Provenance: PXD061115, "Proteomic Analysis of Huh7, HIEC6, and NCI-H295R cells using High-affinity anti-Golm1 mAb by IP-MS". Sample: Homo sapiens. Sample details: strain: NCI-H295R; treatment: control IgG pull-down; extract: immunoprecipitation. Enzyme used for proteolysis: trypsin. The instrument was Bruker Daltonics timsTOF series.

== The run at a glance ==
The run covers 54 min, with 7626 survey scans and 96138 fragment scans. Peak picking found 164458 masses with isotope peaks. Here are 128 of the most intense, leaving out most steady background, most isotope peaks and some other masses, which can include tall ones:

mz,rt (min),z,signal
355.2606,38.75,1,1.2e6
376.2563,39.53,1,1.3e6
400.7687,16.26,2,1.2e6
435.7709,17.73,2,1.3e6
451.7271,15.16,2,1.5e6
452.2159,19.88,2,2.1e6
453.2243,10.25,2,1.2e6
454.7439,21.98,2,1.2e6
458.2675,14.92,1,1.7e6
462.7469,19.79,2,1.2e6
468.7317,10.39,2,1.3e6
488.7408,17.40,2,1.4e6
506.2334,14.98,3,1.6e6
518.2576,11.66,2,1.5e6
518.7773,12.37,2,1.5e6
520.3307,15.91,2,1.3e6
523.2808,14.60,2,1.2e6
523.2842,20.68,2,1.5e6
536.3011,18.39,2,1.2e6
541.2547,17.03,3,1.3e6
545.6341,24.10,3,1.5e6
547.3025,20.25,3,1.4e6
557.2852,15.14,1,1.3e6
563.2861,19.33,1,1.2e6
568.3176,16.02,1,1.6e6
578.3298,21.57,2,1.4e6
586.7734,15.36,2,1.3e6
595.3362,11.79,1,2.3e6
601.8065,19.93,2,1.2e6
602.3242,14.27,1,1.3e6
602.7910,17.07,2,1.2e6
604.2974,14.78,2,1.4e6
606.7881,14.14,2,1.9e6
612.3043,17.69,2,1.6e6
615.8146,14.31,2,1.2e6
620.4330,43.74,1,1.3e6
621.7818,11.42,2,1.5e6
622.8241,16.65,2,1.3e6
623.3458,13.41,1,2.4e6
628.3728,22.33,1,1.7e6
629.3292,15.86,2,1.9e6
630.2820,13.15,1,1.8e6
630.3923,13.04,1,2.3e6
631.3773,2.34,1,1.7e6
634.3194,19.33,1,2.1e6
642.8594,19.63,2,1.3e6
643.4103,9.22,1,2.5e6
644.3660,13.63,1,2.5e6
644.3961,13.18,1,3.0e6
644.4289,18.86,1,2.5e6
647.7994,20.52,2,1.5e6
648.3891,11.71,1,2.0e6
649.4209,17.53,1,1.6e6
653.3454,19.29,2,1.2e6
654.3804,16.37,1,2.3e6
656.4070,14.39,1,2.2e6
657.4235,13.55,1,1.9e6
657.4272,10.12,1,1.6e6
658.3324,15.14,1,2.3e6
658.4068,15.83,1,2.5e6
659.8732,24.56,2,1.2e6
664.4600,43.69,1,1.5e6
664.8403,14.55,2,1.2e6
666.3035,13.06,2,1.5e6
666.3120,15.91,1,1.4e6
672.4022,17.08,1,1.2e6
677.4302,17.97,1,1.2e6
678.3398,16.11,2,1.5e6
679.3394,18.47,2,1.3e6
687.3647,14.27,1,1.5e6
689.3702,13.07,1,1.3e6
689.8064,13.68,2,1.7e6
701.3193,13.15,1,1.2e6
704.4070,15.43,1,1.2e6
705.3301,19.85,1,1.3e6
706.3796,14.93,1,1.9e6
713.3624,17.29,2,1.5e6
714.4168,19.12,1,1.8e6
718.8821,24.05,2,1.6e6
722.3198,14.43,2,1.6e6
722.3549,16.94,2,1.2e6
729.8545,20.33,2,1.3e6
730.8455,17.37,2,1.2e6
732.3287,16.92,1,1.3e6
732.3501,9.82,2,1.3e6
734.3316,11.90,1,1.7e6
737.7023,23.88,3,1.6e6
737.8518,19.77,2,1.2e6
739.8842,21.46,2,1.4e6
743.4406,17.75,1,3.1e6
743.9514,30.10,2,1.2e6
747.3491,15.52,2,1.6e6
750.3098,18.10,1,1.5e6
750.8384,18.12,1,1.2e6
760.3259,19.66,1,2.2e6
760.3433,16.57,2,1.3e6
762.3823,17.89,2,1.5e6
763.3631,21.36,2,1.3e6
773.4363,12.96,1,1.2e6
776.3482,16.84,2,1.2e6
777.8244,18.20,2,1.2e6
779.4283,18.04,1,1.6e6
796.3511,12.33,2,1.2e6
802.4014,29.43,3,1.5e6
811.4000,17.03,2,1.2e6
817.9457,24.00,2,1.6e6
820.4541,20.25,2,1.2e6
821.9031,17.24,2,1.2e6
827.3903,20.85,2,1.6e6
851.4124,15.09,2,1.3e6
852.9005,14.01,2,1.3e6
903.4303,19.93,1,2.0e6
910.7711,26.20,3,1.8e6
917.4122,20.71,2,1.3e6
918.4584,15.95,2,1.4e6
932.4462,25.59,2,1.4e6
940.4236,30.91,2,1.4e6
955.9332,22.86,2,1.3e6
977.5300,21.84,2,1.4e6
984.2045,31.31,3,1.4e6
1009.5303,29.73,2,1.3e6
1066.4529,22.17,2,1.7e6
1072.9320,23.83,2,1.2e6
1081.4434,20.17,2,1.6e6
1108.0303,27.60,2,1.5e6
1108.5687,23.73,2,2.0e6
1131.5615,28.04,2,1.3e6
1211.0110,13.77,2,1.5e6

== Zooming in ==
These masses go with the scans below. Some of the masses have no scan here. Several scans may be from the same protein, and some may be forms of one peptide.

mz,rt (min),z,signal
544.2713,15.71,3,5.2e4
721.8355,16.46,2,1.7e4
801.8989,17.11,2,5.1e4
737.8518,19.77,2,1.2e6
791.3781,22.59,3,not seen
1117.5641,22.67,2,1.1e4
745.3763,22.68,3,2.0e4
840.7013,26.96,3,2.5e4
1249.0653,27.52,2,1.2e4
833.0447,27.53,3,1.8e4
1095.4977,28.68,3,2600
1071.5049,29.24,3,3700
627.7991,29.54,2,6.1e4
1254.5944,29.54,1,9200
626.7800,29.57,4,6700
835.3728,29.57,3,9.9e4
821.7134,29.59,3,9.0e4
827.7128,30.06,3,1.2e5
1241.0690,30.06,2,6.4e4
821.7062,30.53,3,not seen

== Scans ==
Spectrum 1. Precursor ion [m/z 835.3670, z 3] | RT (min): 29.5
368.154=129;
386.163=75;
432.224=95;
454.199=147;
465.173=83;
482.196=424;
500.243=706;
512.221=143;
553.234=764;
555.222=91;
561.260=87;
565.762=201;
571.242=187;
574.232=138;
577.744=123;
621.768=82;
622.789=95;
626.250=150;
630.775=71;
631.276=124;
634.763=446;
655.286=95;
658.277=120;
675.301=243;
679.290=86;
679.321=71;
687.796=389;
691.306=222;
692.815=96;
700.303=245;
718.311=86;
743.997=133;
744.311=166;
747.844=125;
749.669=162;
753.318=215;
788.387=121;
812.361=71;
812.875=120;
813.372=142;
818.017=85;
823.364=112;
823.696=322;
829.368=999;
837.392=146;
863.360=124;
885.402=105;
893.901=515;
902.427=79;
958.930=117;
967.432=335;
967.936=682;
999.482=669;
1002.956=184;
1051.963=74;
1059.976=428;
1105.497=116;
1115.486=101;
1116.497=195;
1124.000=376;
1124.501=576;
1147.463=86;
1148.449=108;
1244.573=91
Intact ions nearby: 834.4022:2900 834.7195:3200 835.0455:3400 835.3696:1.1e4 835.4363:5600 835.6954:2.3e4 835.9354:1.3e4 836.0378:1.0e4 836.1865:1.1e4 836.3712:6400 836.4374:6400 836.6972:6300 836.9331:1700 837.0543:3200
Peak labels: 432.224 = y3 +EQR; 561.260 = y4 +E; 675.301 = y5 +N; 788.387 = y6 +L; 902.427 = y7 +N; 999.482 = y8 +P; 500.243 = y8(2+); 565.762 = y9(2+) +M; 1244.573 = y10 +N; 622.789 = y10(2+); 679.321 = y11(2+) +L; 812.361 = y13(2+) +E[Cation:Al]I; 893.901 = y14(2+) +Y; 967.432 = y15(2+) +F; 1002.956 = y16(2+) +A; 1059.976 = y17(2+) +N; 1124.000 = y18(2+) +Q; 749.669 = y18(3+); 386.163 = b3 +EQQ; 571.242 = b5 +NA; 718.311 = b6 +F; 1147.463 = b9 +YE[Cation:Al]I; 658.277 = y5-NH3; 885.402 = y7-NH3; 958.930 = y15-NH3(2+); 1115.486 = y18-NH3(2+); 368.154 = b3-H2O; 482.196 = b4-H2O; 553.234 = b5-H2O; 700.303 = b6-H2O; 863.360 = b7-H2O; 829.368 = p-H2O(3+); 967.936 = y15(2+) iso1; 1124.501 = y18(2+) iso1
Best hit: EQQNAFYEILNMPNLNEEQR and an aluminium ion in place of three protons (+23.958 Da), position not fixed by the fragments (highly likely, 90%)

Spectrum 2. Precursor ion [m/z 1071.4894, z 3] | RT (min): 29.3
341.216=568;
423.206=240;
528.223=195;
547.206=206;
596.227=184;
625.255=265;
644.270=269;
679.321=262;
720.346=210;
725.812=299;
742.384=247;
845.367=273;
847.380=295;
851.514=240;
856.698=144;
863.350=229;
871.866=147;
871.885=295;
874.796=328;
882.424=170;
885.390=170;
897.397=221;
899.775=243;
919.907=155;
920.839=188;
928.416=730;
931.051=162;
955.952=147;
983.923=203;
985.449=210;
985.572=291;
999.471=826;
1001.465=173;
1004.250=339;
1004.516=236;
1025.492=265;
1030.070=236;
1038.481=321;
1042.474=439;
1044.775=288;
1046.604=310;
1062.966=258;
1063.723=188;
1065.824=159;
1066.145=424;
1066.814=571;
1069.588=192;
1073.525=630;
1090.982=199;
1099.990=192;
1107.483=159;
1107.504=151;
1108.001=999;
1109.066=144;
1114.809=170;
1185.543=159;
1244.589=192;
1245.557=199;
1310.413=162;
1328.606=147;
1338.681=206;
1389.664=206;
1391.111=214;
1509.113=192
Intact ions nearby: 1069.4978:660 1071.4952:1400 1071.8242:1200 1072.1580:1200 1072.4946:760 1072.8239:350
Peak labels: no ion series assigned
Best hit: unknown

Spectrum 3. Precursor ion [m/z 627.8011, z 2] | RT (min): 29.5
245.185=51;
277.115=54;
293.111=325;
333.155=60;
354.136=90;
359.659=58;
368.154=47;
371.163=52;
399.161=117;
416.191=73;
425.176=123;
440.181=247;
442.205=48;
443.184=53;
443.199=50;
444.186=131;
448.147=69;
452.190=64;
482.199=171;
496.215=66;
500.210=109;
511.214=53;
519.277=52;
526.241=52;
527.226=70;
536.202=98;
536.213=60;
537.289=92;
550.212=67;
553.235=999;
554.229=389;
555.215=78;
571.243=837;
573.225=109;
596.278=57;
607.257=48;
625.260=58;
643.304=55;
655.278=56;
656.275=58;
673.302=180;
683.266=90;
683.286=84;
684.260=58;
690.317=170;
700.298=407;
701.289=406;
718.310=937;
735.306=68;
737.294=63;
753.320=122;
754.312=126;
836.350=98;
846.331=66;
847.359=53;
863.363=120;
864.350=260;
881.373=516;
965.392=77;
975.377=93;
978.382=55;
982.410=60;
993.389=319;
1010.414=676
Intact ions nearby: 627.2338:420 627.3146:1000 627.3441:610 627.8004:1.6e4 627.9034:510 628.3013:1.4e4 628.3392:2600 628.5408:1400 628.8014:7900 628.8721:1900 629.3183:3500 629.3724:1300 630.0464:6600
Peak labels: 245.185 = y2 +IL; 537.289 = y4 +YE; 500.210 = b4; 571.243 = b5 +A; 718.310 = b6 +F; 881.373 = b7 +Y; 1010.414 = b8 +E; 519.277 = y4-H2O; 368.154 = b3-H2O; 482.199 = b4-H2O; 553.235 = b5-H2O; 700.298 = b6-H2O; 701.289 = b6-NH3; 863.363 = b7-H2O; 864.350 = b7-NH3; 993.389 = b8-NH3; 690.317 = a6; 293.111 = int. YE; 333.155 = int. NAF; 371.163 = int. QQN; 440.181 = int. FYE; 496.215 = int. NAFY; 511.214 = int. AFYE
Best hit: EQQNAFYEIL (almost certain, 99%)

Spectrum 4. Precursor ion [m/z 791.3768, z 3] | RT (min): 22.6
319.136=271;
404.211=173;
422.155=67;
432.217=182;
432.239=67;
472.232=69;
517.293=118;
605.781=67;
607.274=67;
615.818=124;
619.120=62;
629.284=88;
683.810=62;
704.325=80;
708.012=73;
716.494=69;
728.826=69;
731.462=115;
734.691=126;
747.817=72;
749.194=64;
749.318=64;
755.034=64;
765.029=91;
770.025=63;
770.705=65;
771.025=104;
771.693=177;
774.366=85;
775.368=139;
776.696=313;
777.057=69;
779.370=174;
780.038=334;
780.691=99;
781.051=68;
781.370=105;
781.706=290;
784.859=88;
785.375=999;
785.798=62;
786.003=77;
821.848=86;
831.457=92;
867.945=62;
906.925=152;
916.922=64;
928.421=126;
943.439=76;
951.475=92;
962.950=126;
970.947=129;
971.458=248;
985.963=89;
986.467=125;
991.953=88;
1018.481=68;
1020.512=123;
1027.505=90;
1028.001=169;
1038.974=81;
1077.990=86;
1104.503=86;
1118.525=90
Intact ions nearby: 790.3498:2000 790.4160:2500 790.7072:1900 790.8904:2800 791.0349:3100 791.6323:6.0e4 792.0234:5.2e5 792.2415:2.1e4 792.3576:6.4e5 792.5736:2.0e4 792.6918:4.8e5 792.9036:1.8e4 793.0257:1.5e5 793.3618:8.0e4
Peak labels: 404.211 = y4; 517.293 = y5 +L; 831.457 = y8 +TNV; 615.818 = y12(2+); 906.925 = y17(2+); 970.947 = y18(2+) +Q; 1027.505 = y19(2+) +I; 319.136 = b3 +NGF; 432.217 = b4 +I; 821.848 = b15(2+); 928.421 = b17(2+) +NV; 1077.990 = b20(2+) +LGE; 1018.481 = y19-H2O(2+); 1104.503 = b21-H2O(2+); 785.375 = p-H2O(3+); 971.458 = y18(2+) iso1; 1028.001 = y19(2+) iso1
Best hit: NGFIQSLKDDPSQSTNVLGEAK with an aluminium ion in place of three protons (+23.958 Da) (unlocalised) (about even, 40%)

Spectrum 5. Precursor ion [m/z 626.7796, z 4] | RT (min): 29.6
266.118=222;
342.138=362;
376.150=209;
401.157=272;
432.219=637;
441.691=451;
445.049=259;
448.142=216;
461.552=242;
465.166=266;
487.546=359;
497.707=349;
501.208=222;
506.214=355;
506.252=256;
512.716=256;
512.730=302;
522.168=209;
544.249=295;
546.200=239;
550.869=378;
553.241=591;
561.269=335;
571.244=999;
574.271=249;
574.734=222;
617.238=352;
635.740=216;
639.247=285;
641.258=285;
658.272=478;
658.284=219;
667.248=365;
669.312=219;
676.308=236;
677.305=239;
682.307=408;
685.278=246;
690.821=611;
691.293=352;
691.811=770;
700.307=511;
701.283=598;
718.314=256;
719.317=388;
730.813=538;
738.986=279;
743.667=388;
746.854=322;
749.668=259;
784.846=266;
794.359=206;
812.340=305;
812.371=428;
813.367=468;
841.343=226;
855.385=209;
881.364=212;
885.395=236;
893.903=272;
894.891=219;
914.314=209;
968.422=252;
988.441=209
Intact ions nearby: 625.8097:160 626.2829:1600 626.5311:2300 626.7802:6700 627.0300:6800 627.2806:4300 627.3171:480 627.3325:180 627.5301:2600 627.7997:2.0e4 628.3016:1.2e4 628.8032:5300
Peak labels: 432.219 = y3 +EQR; 812.371 = y13(2+); 893.903 = y14(2+) +Y; 571.244 = b5; 718.314 = b6 +F; 658.284 = y5-NH3; 553.241 = b5-H2O; 700.307 = b6-H2O; 701.283 = b6-NH3
Best hit: EQQNAFYEILNMPNLNEEQR with an aluminium ion in place of three protons (+23.958 Da) (unlocalised) (about even, 40%)

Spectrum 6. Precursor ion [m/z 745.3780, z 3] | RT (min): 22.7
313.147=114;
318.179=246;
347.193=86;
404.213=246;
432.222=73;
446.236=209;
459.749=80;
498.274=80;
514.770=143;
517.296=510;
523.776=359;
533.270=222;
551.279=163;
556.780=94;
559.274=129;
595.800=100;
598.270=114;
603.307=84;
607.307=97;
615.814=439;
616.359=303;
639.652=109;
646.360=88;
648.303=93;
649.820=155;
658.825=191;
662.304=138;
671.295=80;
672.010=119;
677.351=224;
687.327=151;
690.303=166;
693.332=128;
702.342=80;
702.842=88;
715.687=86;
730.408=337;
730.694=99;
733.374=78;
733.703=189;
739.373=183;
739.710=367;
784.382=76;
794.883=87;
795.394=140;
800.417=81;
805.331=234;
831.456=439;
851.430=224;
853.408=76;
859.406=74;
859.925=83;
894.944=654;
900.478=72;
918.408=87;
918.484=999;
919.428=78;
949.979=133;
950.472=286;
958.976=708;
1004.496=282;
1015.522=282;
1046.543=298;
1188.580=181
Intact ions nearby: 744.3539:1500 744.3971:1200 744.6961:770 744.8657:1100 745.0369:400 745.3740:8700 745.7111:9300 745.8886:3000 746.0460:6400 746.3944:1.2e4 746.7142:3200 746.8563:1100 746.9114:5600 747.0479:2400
Peak labels: 347.193 = y3 +EAK; 404.213 = y4 +G; 517.296 = y5 +L; 616.359 = y6 +V; 730.408 = y7 +N; 831.456 = y8 +T; 918.484 = y9 +S; 459.749 = y9(2+); 1046.543 = y10 +Q; 523.776 = y10(2+); 615.814 = y12(2+) +PS; 794.883 = y15(2+) +KDD; 851.430 = y16(2+) +L; 894.944 = y17(2+) +S; 958.976 = y18(2+) +Q; 639.652 = y18(3+); 1015.522 = y19(2+) +I; 677.351 = y19(3+); 318.179 = b3 +GFI; 446.236 = b4 +Q; 533.270 = b5 +S; 646.360 = b6 +L; 1004.496 = b9 +KDD; 551.279 = b10(2+) +P; 1188.580 = b11 +S; 658.825 = b12(2+) +Q; 702.342 = b13(2+) +S; 859.406 = b16(2+) +TNV; 900.478 = y9-H2O; 514.770 = y10-H2O(2+); 607.307 = y12-NH3(2+); 949.979 = y18-H2O(2+); 950.472 = y18-NH3(2+); 649.820 = b12-H2O(2+); 693.332 = b13-H2O(2+); 739.373 = p-H2O(3+); 739.710 = p-NH3(3+); 313.147 = int. PSQ; 702.842 = b13(2+) iso1
Best hit: GFIQSLKDDPSQSTNVLGEAK (almost certain, 99%)

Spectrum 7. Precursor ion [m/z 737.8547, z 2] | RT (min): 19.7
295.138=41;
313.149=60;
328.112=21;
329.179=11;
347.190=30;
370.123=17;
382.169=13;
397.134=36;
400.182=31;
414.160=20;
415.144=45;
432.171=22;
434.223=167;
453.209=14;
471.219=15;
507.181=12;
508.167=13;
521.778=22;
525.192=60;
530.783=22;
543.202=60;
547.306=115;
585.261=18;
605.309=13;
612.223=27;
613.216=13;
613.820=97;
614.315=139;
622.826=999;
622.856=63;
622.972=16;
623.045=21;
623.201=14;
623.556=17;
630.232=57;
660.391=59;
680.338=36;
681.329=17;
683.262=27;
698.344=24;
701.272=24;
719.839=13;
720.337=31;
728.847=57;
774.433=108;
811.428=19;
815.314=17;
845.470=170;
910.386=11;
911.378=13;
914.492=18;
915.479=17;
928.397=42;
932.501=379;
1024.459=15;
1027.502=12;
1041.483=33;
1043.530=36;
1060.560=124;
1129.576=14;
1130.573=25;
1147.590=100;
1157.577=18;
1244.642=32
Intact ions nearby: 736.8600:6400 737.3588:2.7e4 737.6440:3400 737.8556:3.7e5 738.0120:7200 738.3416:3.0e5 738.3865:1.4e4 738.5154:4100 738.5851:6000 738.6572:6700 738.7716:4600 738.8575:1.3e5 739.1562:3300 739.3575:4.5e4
Peak labels: no ion series assigned
Best hit: no peptide assigned

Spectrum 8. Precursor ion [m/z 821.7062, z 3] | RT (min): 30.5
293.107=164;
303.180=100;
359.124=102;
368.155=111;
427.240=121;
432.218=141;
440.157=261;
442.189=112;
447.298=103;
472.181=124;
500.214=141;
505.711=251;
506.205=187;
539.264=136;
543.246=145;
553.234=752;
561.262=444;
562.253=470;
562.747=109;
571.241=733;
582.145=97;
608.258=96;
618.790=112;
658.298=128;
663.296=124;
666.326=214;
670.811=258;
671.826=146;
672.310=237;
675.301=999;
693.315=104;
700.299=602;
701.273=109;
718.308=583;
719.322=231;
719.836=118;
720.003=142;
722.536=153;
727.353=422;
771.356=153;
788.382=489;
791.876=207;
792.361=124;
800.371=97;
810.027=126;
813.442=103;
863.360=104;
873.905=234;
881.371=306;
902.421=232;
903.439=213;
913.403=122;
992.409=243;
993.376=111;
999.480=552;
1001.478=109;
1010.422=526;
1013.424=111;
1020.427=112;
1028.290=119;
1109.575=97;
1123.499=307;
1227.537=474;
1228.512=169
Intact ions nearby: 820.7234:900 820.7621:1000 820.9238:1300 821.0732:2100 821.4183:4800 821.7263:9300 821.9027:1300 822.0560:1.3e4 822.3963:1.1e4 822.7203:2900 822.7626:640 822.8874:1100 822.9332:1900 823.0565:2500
Relative to scan 1, this peptide measures about 40.98 Da lighter. The peaks in common include that scan's b5, b6, y3, y4, y5, y6, y7 and y8. Shifted by that mass, divided by the ion's charge: that scan's y13(2+) to 791.876.
Peak labels: 303.180 = y2 +QR; 432.218 = y3 +E; 561.262 = y4 +E; 675.301 = y5 +N; 788.382 = y6 +L; 902.421 = y7 +N; 999.480 = y8 +P; 1227.537 = y10 +N[Ammonia-loss]M; 670.811 = y11(2+) +L; 727.353 = y12(2+) +I; 791.876 = y13(2+) +E; 500.214 = b4; 571.241 = b5 +A; 718.308 = b6 +F; 881.371 = b7 +Y; 1010.422 = b8 +E; 1123.499 = b9 +I; 543.246 = y4-H2O; 771.356 = y6-NH3; 368.155 = b3-H2O; 553.234 = b5-H2O; 700.299 = b6-H2O; 701.273 = b6-NH3; 863.360 = b7-H2O; 992.409 = b8-H2O; 993.376 = b8-NH3; 440.157 = int. N[Ammonia-loss]MPN
Best hit: EQQNAFYEILN[Ammonia-loss]MPNLNEEQR (more likely than not, 70%)

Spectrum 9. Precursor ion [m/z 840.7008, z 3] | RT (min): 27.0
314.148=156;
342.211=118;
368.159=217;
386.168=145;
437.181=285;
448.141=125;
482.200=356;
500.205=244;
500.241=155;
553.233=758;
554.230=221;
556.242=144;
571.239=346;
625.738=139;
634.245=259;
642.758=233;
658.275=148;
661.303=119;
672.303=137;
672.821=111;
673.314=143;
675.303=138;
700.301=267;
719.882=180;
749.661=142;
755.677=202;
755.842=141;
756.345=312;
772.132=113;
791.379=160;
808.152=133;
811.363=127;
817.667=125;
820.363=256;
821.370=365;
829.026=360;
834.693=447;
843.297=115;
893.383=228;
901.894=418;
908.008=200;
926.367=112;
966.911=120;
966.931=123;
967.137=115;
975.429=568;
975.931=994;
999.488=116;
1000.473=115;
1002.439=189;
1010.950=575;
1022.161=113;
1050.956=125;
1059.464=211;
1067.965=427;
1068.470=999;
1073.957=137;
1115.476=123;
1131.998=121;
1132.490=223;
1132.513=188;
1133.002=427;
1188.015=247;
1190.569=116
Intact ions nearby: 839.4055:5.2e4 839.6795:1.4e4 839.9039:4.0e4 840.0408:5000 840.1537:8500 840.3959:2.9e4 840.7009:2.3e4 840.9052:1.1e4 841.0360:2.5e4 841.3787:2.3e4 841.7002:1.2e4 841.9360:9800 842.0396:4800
Peak labels: no ion series assigned
Best hit: no confident match

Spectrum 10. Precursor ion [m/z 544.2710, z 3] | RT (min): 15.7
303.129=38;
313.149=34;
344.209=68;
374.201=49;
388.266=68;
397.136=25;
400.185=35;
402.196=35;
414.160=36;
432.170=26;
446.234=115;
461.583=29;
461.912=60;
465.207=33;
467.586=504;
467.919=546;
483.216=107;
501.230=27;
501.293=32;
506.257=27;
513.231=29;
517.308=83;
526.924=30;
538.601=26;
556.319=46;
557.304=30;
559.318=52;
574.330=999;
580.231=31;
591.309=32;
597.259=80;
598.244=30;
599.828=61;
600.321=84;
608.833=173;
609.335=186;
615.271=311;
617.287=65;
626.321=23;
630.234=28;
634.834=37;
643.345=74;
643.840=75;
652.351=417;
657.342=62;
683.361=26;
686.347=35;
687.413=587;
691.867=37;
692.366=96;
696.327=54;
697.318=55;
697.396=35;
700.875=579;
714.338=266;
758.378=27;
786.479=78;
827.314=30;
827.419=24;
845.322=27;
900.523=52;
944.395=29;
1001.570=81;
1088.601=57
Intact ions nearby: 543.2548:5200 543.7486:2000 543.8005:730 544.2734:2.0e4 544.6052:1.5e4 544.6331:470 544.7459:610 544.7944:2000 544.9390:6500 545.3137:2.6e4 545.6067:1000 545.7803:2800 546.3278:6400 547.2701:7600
Peak labels: 517.308 = y4; 574.330 = y5 +G; 687.413 = y6 +L; 344.209 = y6(2+); 786.479 = y7 +V; 900.523 = y8 +N; 1001.570 = y9 +T; 501.293 = y9(2+); 1088.601 = y10 +S; 608.833 = y11(2+) +Q; 652.351 = y12(2+) +S; 700.875 = y13(2+) +P; 467.586 = y13(3+); 758.378 = y14(2+) +D; 630.234 = b6; 845.322 = b8 +TN; 944.395 = b9 +V; 556.319 = y5-H2O; 557.304 = y5-NH3; 599.828 = y11-H2O(2+); 600.321 = y11-NH3(2+); 643.345 = y12-H2O(2+); 643.840 = y12-NH3(2+); 691.867 = y13-H2O(2+); 692.366 = y13-NH3(2+); 397.136 = b4-H2O; 827.314 = b8-H2O; 538.601 = p-NH3(3+); 303.129 = int. SQS; 400.185 = int. PSQS; 501.230 = int. PSQST; 467.919 = y13(3+) iso1; 609.335 = y11(2+) iso1
Best hit: DDPSQSTNVLGEAK[Acetyl]K (more likely than not, 80%); alternatively DDPSQSTNVLGEAKK[Acetyl] (less likely, 10%)
Too few site-determining ions to place the modification firmly.

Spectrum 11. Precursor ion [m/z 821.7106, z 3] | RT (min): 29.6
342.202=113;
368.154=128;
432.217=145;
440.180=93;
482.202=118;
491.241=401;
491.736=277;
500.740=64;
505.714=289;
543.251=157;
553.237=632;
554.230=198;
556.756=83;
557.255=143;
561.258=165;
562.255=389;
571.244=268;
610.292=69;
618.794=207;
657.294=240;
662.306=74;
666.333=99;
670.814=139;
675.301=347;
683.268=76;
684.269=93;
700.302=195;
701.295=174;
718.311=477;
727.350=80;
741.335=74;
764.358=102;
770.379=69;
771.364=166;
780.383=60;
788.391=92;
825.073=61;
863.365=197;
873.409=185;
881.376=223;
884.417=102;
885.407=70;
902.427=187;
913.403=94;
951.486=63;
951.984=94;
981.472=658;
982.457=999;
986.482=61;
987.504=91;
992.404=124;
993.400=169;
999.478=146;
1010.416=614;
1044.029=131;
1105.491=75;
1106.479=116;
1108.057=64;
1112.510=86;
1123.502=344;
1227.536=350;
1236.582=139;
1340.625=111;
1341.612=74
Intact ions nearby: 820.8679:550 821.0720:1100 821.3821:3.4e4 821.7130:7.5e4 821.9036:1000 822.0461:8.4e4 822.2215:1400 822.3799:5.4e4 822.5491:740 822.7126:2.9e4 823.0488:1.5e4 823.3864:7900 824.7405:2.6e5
Peak labels: no ion series assigned
Best hit: no confident match

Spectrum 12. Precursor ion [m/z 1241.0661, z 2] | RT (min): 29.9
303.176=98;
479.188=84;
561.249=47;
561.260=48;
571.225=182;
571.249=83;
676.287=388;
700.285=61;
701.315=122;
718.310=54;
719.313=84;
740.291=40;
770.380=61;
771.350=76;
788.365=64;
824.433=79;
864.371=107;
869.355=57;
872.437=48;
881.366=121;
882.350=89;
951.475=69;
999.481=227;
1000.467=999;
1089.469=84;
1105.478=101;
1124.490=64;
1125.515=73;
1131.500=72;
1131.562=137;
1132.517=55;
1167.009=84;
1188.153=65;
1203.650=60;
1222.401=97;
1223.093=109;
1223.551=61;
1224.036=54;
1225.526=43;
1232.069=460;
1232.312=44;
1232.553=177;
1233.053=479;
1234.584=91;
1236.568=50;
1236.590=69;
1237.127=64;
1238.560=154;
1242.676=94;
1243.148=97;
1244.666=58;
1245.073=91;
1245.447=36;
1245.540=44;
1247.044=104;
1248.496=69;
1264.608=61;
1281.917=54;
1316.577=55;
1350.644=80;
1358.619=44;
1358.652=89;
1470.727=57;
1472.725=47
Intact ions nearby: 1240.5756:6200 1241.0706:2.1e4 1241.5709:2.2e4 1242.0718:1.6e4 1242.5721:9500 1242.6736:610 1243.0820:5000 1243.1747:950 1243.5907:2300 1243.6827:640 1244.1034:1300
Relative to scan 1, the neutral mass is about 22.96 Da lighter. The peaks in common include that scan's b5, b6 and y4.
Peak labels: 303.176 = y2 +QR; 561.260 = y4 +EE; 676.287 = y5 +N[Deamidated]; 1000.467 = y8 +PNL; 1131.500 = y9 +M; 1245.540 = y10 +N; 1358.652 = y11 +L; 571.249 = b5; 718.310 = b6 +F; 881.366 = b7 +Y; 1236.590 = b10 +EIL; 1350.644 = b11 +N; 771.350 = y6-H2O; 1105.478 = b9-H2O; 1232.069 = p-H2O(2+); 1232.553 = p-NH3(2+); 1233.053 = p-NH3(2+) iso1
Best hit: EQQNAFYEILNMPNLN[Deamidated]EEQR (almost certain, 98%)

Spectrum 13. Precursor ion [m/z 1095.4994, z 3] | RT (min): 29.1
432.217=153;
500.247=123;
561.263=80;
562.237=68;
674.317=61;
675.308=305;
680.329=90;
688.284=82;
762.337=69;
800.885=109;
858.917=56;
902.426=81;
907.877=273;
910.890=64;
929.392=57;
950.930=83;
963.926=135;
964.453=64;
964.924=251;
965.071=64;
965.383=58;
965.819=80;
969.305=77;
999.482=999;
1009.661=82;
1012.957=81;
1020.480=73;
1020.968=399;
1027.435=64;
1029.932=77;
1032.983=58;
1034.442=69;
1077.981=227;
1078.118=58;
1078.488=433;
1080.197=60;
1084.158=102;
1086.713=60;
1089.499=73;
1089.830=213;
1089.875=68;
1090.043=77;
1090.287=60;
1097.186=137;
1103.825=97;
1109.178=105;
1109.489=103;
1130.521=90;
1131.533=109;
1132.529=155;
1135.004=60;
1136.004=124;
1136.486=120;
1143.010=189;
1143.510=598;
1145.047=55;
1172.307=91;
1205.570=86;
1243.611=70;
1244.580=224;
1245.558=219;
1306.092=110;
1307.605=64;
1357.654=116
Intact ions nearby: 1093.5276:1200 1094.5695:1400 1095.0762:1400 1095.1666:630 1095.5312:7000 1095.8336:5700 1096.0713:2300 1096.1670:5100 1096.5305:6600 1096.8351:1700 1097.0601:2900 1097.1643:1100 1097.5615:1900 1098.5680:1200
Peak labels: 432.217 = y3 +EQR; 561.263 = y4 +E; 675.308 = y5 +N; 902.426 = y7 +NL; 999.482 = y8 +P; 500.247 = y8(2+); 1130.521 = y9 +M; 1244.580 = y10 +N; 1357.654 = y11 +L; 688.284 = b12(2+); 907.877 = b15(2+) +FYE; 1020.968 = b17(2+) +IL; 1077.981 = b18(2+) +N; 1143.510 = b19(2+) +M; 1135.004 = b19-NH3(2+); 1089.499 = p-H2O(3+); 1089.830 = p-NH3(3+); 1078.488 = b18(2+) iso1; 1131.533 = y9 iso1
Best hit: ADNN[Deamidated]FNKEQQNAFYEILNMPNLNEEQR (less likely, 20%); alternatively ADN[Deamidated]NFNKEQQNAFYEILNMPNLNEEQR (less likely, 15%); alternatively ADNNFNKEQQN[Deamidated]AFYEILNMPNLNEEQR (less likely, 15%); alternatively ADNNFN[Deamidated]KEQQNAFYEILNMPNLNEEQR (less likely, 15%)
Too few site-determining ions to place the modification firmly.

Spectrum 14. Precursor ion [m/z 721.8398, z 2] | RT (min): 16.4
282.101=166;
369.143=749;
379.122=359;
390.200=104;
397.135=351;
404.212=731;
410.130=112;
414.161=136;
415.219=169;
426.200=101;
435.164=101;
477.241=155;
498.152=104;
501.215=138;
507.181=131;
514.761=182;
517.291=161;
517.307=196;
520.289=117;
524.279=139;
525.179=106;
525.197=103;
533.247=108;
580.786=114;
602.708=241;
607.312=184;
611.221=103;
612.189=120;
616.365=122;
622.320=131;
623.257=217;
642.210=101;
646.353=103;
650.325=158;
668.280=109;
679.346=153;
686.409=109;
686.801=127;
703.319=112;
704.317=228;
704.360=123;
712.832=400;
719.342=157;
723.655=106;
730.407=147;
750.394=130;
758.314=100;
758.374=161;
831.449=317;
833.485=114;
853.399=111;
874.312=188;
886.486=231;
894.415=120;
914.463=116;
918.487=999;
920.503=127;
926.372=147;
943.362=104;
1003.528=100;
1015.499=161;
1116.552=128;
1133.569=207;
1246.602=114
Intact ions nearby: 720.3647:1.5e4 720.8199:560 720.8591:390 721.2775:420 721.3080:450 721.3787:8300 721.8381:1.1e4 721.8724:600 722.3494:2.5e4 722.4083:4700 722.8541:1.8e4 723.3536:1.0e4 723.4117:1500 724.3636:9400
Peak labels: 404.212 = y4; 517.291 = y5 +L; 616.365 = y6 +V; 730.407 = y7 +N; 831.449 = y8 +T; 918.487 = y9 +S; 1133.569 = y11 +SQ; 397.135 = b4; 525.197 = b5 +Q; 926.372 = b9; 1116.552 = y11-NH3; 607.312 = y12-NH3(2+); 379.122 = b4-H2O; 507.181 = b5-H2O; 712.832 = p-H2O(2+)
Best hit: D[Dehydrated]DPSQSTNVLGEAK (about even, 45%); alternatively DD[Dehydrated]PSQSTNVLGEAK (about even, 45%)
Too few site-determining ions to place the modification firmly.

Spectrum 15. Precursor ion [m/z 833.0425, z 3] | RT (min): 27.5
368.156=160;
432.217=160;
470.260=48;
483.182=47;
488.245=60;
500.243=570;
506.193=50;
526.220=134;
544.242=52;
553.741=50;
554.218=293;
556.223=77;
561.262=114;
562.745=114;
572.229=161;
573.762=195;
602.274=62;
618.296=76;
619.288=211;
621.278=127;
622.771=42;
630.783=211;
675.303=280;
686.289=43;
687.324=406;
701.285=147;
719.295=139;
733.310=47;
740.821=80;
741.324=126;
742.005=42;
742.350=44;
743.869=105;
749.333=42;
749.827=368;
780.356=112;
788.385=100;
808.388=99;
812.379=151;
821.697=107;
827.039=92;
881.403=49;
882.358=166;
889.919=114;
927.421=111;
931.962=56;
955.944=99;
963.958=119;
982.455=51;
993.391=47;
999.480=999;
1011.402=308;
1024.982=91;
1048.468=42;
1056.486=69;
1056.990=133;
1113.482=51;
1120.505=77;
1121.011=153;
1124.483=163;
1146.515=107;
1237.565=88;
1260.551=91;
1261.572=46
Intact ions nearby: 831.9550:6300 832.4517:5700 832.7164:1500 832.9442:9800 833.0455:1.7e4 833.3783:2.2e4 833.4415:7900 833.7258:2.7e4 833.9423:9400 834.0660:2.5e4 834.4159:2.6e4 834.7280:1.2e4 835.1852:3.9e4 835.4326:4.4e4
Against scan 1, this peptide measures about 6.97 Da lighter. Recurring here: that scan's y3, y4, y5, y6, y8 and y8(2+). Shifted by that mass, divided by the ion's charge: scan 1's y17(2+) to 1056.486, y18(2+) to 1120.505.
Peak labels: 432.217 = y3 +EQR; 561.262 = y4 +E; 675.303 = y5 +N; 788.385 = y6 +L; 999.480 = y8 +PN; 500.243 = y8(2+); 1146.515 = y9 +M[Oxidation]; 573.762 = y9(2+); 1260.551 = y10 +N; 630.783 = y10(2+); 687.324 = y11(2+) +L; 743.869 = y12(2+) +I; 808.388 = y13(2+) +E; 889.919 = y14(2+) +Y; 1056.486 = y17(2+) +N[Deamidated]AF; 1120.505 = y18(2+) +Q; 572.229 = b5; 719.295 = b6 +F; 882.358 = b7 +Y; 1011.402 = b8 +E; 1124.483 = b9 +I; 1237.565 = b10 +L; 982.455 = y8-NH3; 881.403 = y14-NH3(2+); 368.156 = b3-H2O; 483.182 = b4-H2O; 554.218 = b5-H2O; 701.285 = b6-H2O; 993.391 = b8-H2O; 827.039 = p-H2O(3+); 470.260 = int. EILN; 1056.990 = y17(2+) iso1; 1121.011 = y18(2+) iso1
Best hit: EQQN[Deamidated]AFYEILNM[Oxidation]PNLNEEQR (highly likely, 95%)

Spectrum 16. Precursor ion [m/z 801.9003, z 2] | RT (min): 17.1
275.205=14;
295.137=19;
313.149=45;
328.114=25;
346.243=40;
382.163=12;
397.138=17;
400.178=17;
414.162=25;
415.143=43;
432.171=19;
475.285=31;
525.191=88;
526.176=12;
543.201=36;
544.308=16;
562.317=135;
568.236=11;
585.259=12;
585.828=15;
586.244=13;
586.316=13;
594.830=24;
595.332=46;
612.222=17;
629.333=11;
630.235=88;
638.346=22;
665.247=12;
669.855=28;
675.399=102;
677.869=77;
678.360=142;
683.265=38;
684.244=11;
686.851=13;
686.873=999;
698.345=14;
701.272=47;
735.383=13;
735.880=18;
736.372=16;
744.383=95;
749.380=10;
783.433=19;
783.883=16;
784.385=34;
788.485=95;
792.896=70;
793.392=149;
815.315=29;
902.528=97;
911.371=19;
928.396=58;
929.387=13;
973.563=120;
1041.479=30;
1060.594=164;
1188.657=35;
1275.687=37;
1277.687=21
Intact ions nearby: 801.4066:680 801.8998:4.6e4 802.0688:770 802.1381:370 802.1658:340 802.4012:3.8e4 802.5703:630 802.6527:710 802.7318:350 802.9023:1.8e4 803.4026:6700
Peak labels: 275.205 = y2 +KK; 346.243 = y3 +A; 973.563 = y9; 1060.594 = y10 +S; 1188.657 = y11 +Q; 594.830 = y11(2+); 1275.687 = y12 +S; 638.346 = y12(2+); 686.873 = y13(2+) +P; 744.383 = y14(2+) +D; 328.114 = b3 +DDP; 415.143 = b4 +S; 543.201 = b5 +Q; 630.235 = b6 +S; 585.828 = y11-H2O(2+); 586.316 = y11-NH3(2+); 629.333 = y12-H2O(2+); 677.869 = y13-H2O(2+); 678.360 = y13-NH3(2+); 735.383 = y14-H2O(2+); 735.880 = y14-NH3(2+); 397.138 = b4-H2O; 525.191 = b5-H2O; 526.176 = b5-NH3; 612.222 = b6-H2O; 792.896 = p-H2O(2+); 793.392 = p-NH3(2+); 295.137 = int. PSQ-H2O; 313.149 = int. PSQ; 400.178 = int. PSQS
Best hit: DDPSQSTNVLGE[Methyl]AKK (about even, 40%)

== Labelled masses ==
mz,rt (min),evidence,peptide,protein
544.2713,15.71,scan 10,DDPSQSTNVLGEAK[Acetyl]K (site uncertain),"spa of Staphylococcus aureus, a contaminant"
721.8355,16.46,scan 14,D[Dehydrated]DPSQSTNVLGEAK (site uncertain),"spa of Staphylococcus aureus, a contaminant"
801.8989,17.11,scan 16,DDPSQSTNVLGE[Methyl]AKK (only a guess),"spa of Staphylococcus aureus, a contaminant, if the peptide is right"
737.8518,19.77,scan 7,unknown,-
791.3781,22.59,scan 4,"NGFIQSLKDDPSQSTNVLGEAK, carrying an aluminium ion in place of three protons (+23.958 Da) at an undetermined site (only a guess)","spa of Staphylococcus aureus, a contaminant, if the peptide is right"
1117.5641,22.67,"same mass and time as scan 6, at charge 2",GFIQSLKDDPSQSTNVLGEAK,"spa of Staphylococcus aureus, a contaminant"
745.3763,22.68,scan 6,GFIQSLKDDPSQSTNVLGEAK,"spa of Staphylococcus aureus, a contaminant"
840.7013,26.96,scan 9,unknown,-
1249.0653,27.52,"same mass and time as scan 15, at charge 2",EQQN[Deamidated]AFYEILNM[Oxidation]PNLNEEQR,"spa of Staphylococcus aureus, a contaminant"
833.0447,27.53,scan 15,EQQN[Deamidated]AFYEILNM[Oxidation]PNLNEEQR,"spa of Staphylococcus aureus, a contaminant"
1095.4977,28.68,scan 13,ADNN[Deamidated]FNKEQQNAFYEILNMPNLNEEQR (only a guess),"spa of Staphylococcus aureus, a contaminant, if the peptide is right"
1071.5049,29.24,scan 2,unknown,-
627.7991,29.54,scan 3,EQQNAFYEIL,"spa of Staphylococcus aureus, a contaminant"
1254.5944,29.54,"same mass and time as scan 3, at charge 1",EQQNAFYEIL,"spa of Staphylococcus aureus, a contaminant"
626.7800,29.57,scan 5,"EQQNAFYEILNMPNLNEEQR plus an aluminium ion in place of three protons (+23.958 Da), site not determined (only a guess)","spa of Staphylococcus aureus, a contaminant, if the peptide is right"
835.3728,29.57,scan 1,EQQNAFYEILNMPNLNEEQR + an aluminium ion in place of three protons (+23.958 Da) (site open),"spa of Staphylococcus aureus, a contaminant"
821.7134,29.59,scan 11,unknown,-
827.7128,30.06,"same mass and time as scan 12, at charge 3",EQQNAFYEILNMPNLN[Deamidated]EEQR,"spa of Staphylococcus aureus, a contaminant"
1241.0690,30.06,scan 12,EQQNAFYEILNMPNLN[Deamidated]EEQR,"spa of Staphylococcus aureus, a contaminant"
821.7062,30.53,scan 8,EQQNAFYEILN[Ammonia-loss]MPNLNEEQR (uncertain),"spa of Staphylococcus aureus, a contaminant, if the peptide is right"

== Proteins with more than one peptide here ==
- Scans 1, 3, 6, 10, 12, 14 and 15: 5 peptides of Immunoglobulin G-binding protein A (spa, P38507, Staphylococcus aureus), a common contaminant. These scans cover residues 124-145 and 161-180 of its 508 residues. Scans 4, 5, 8, 13 and 16 may belong here too.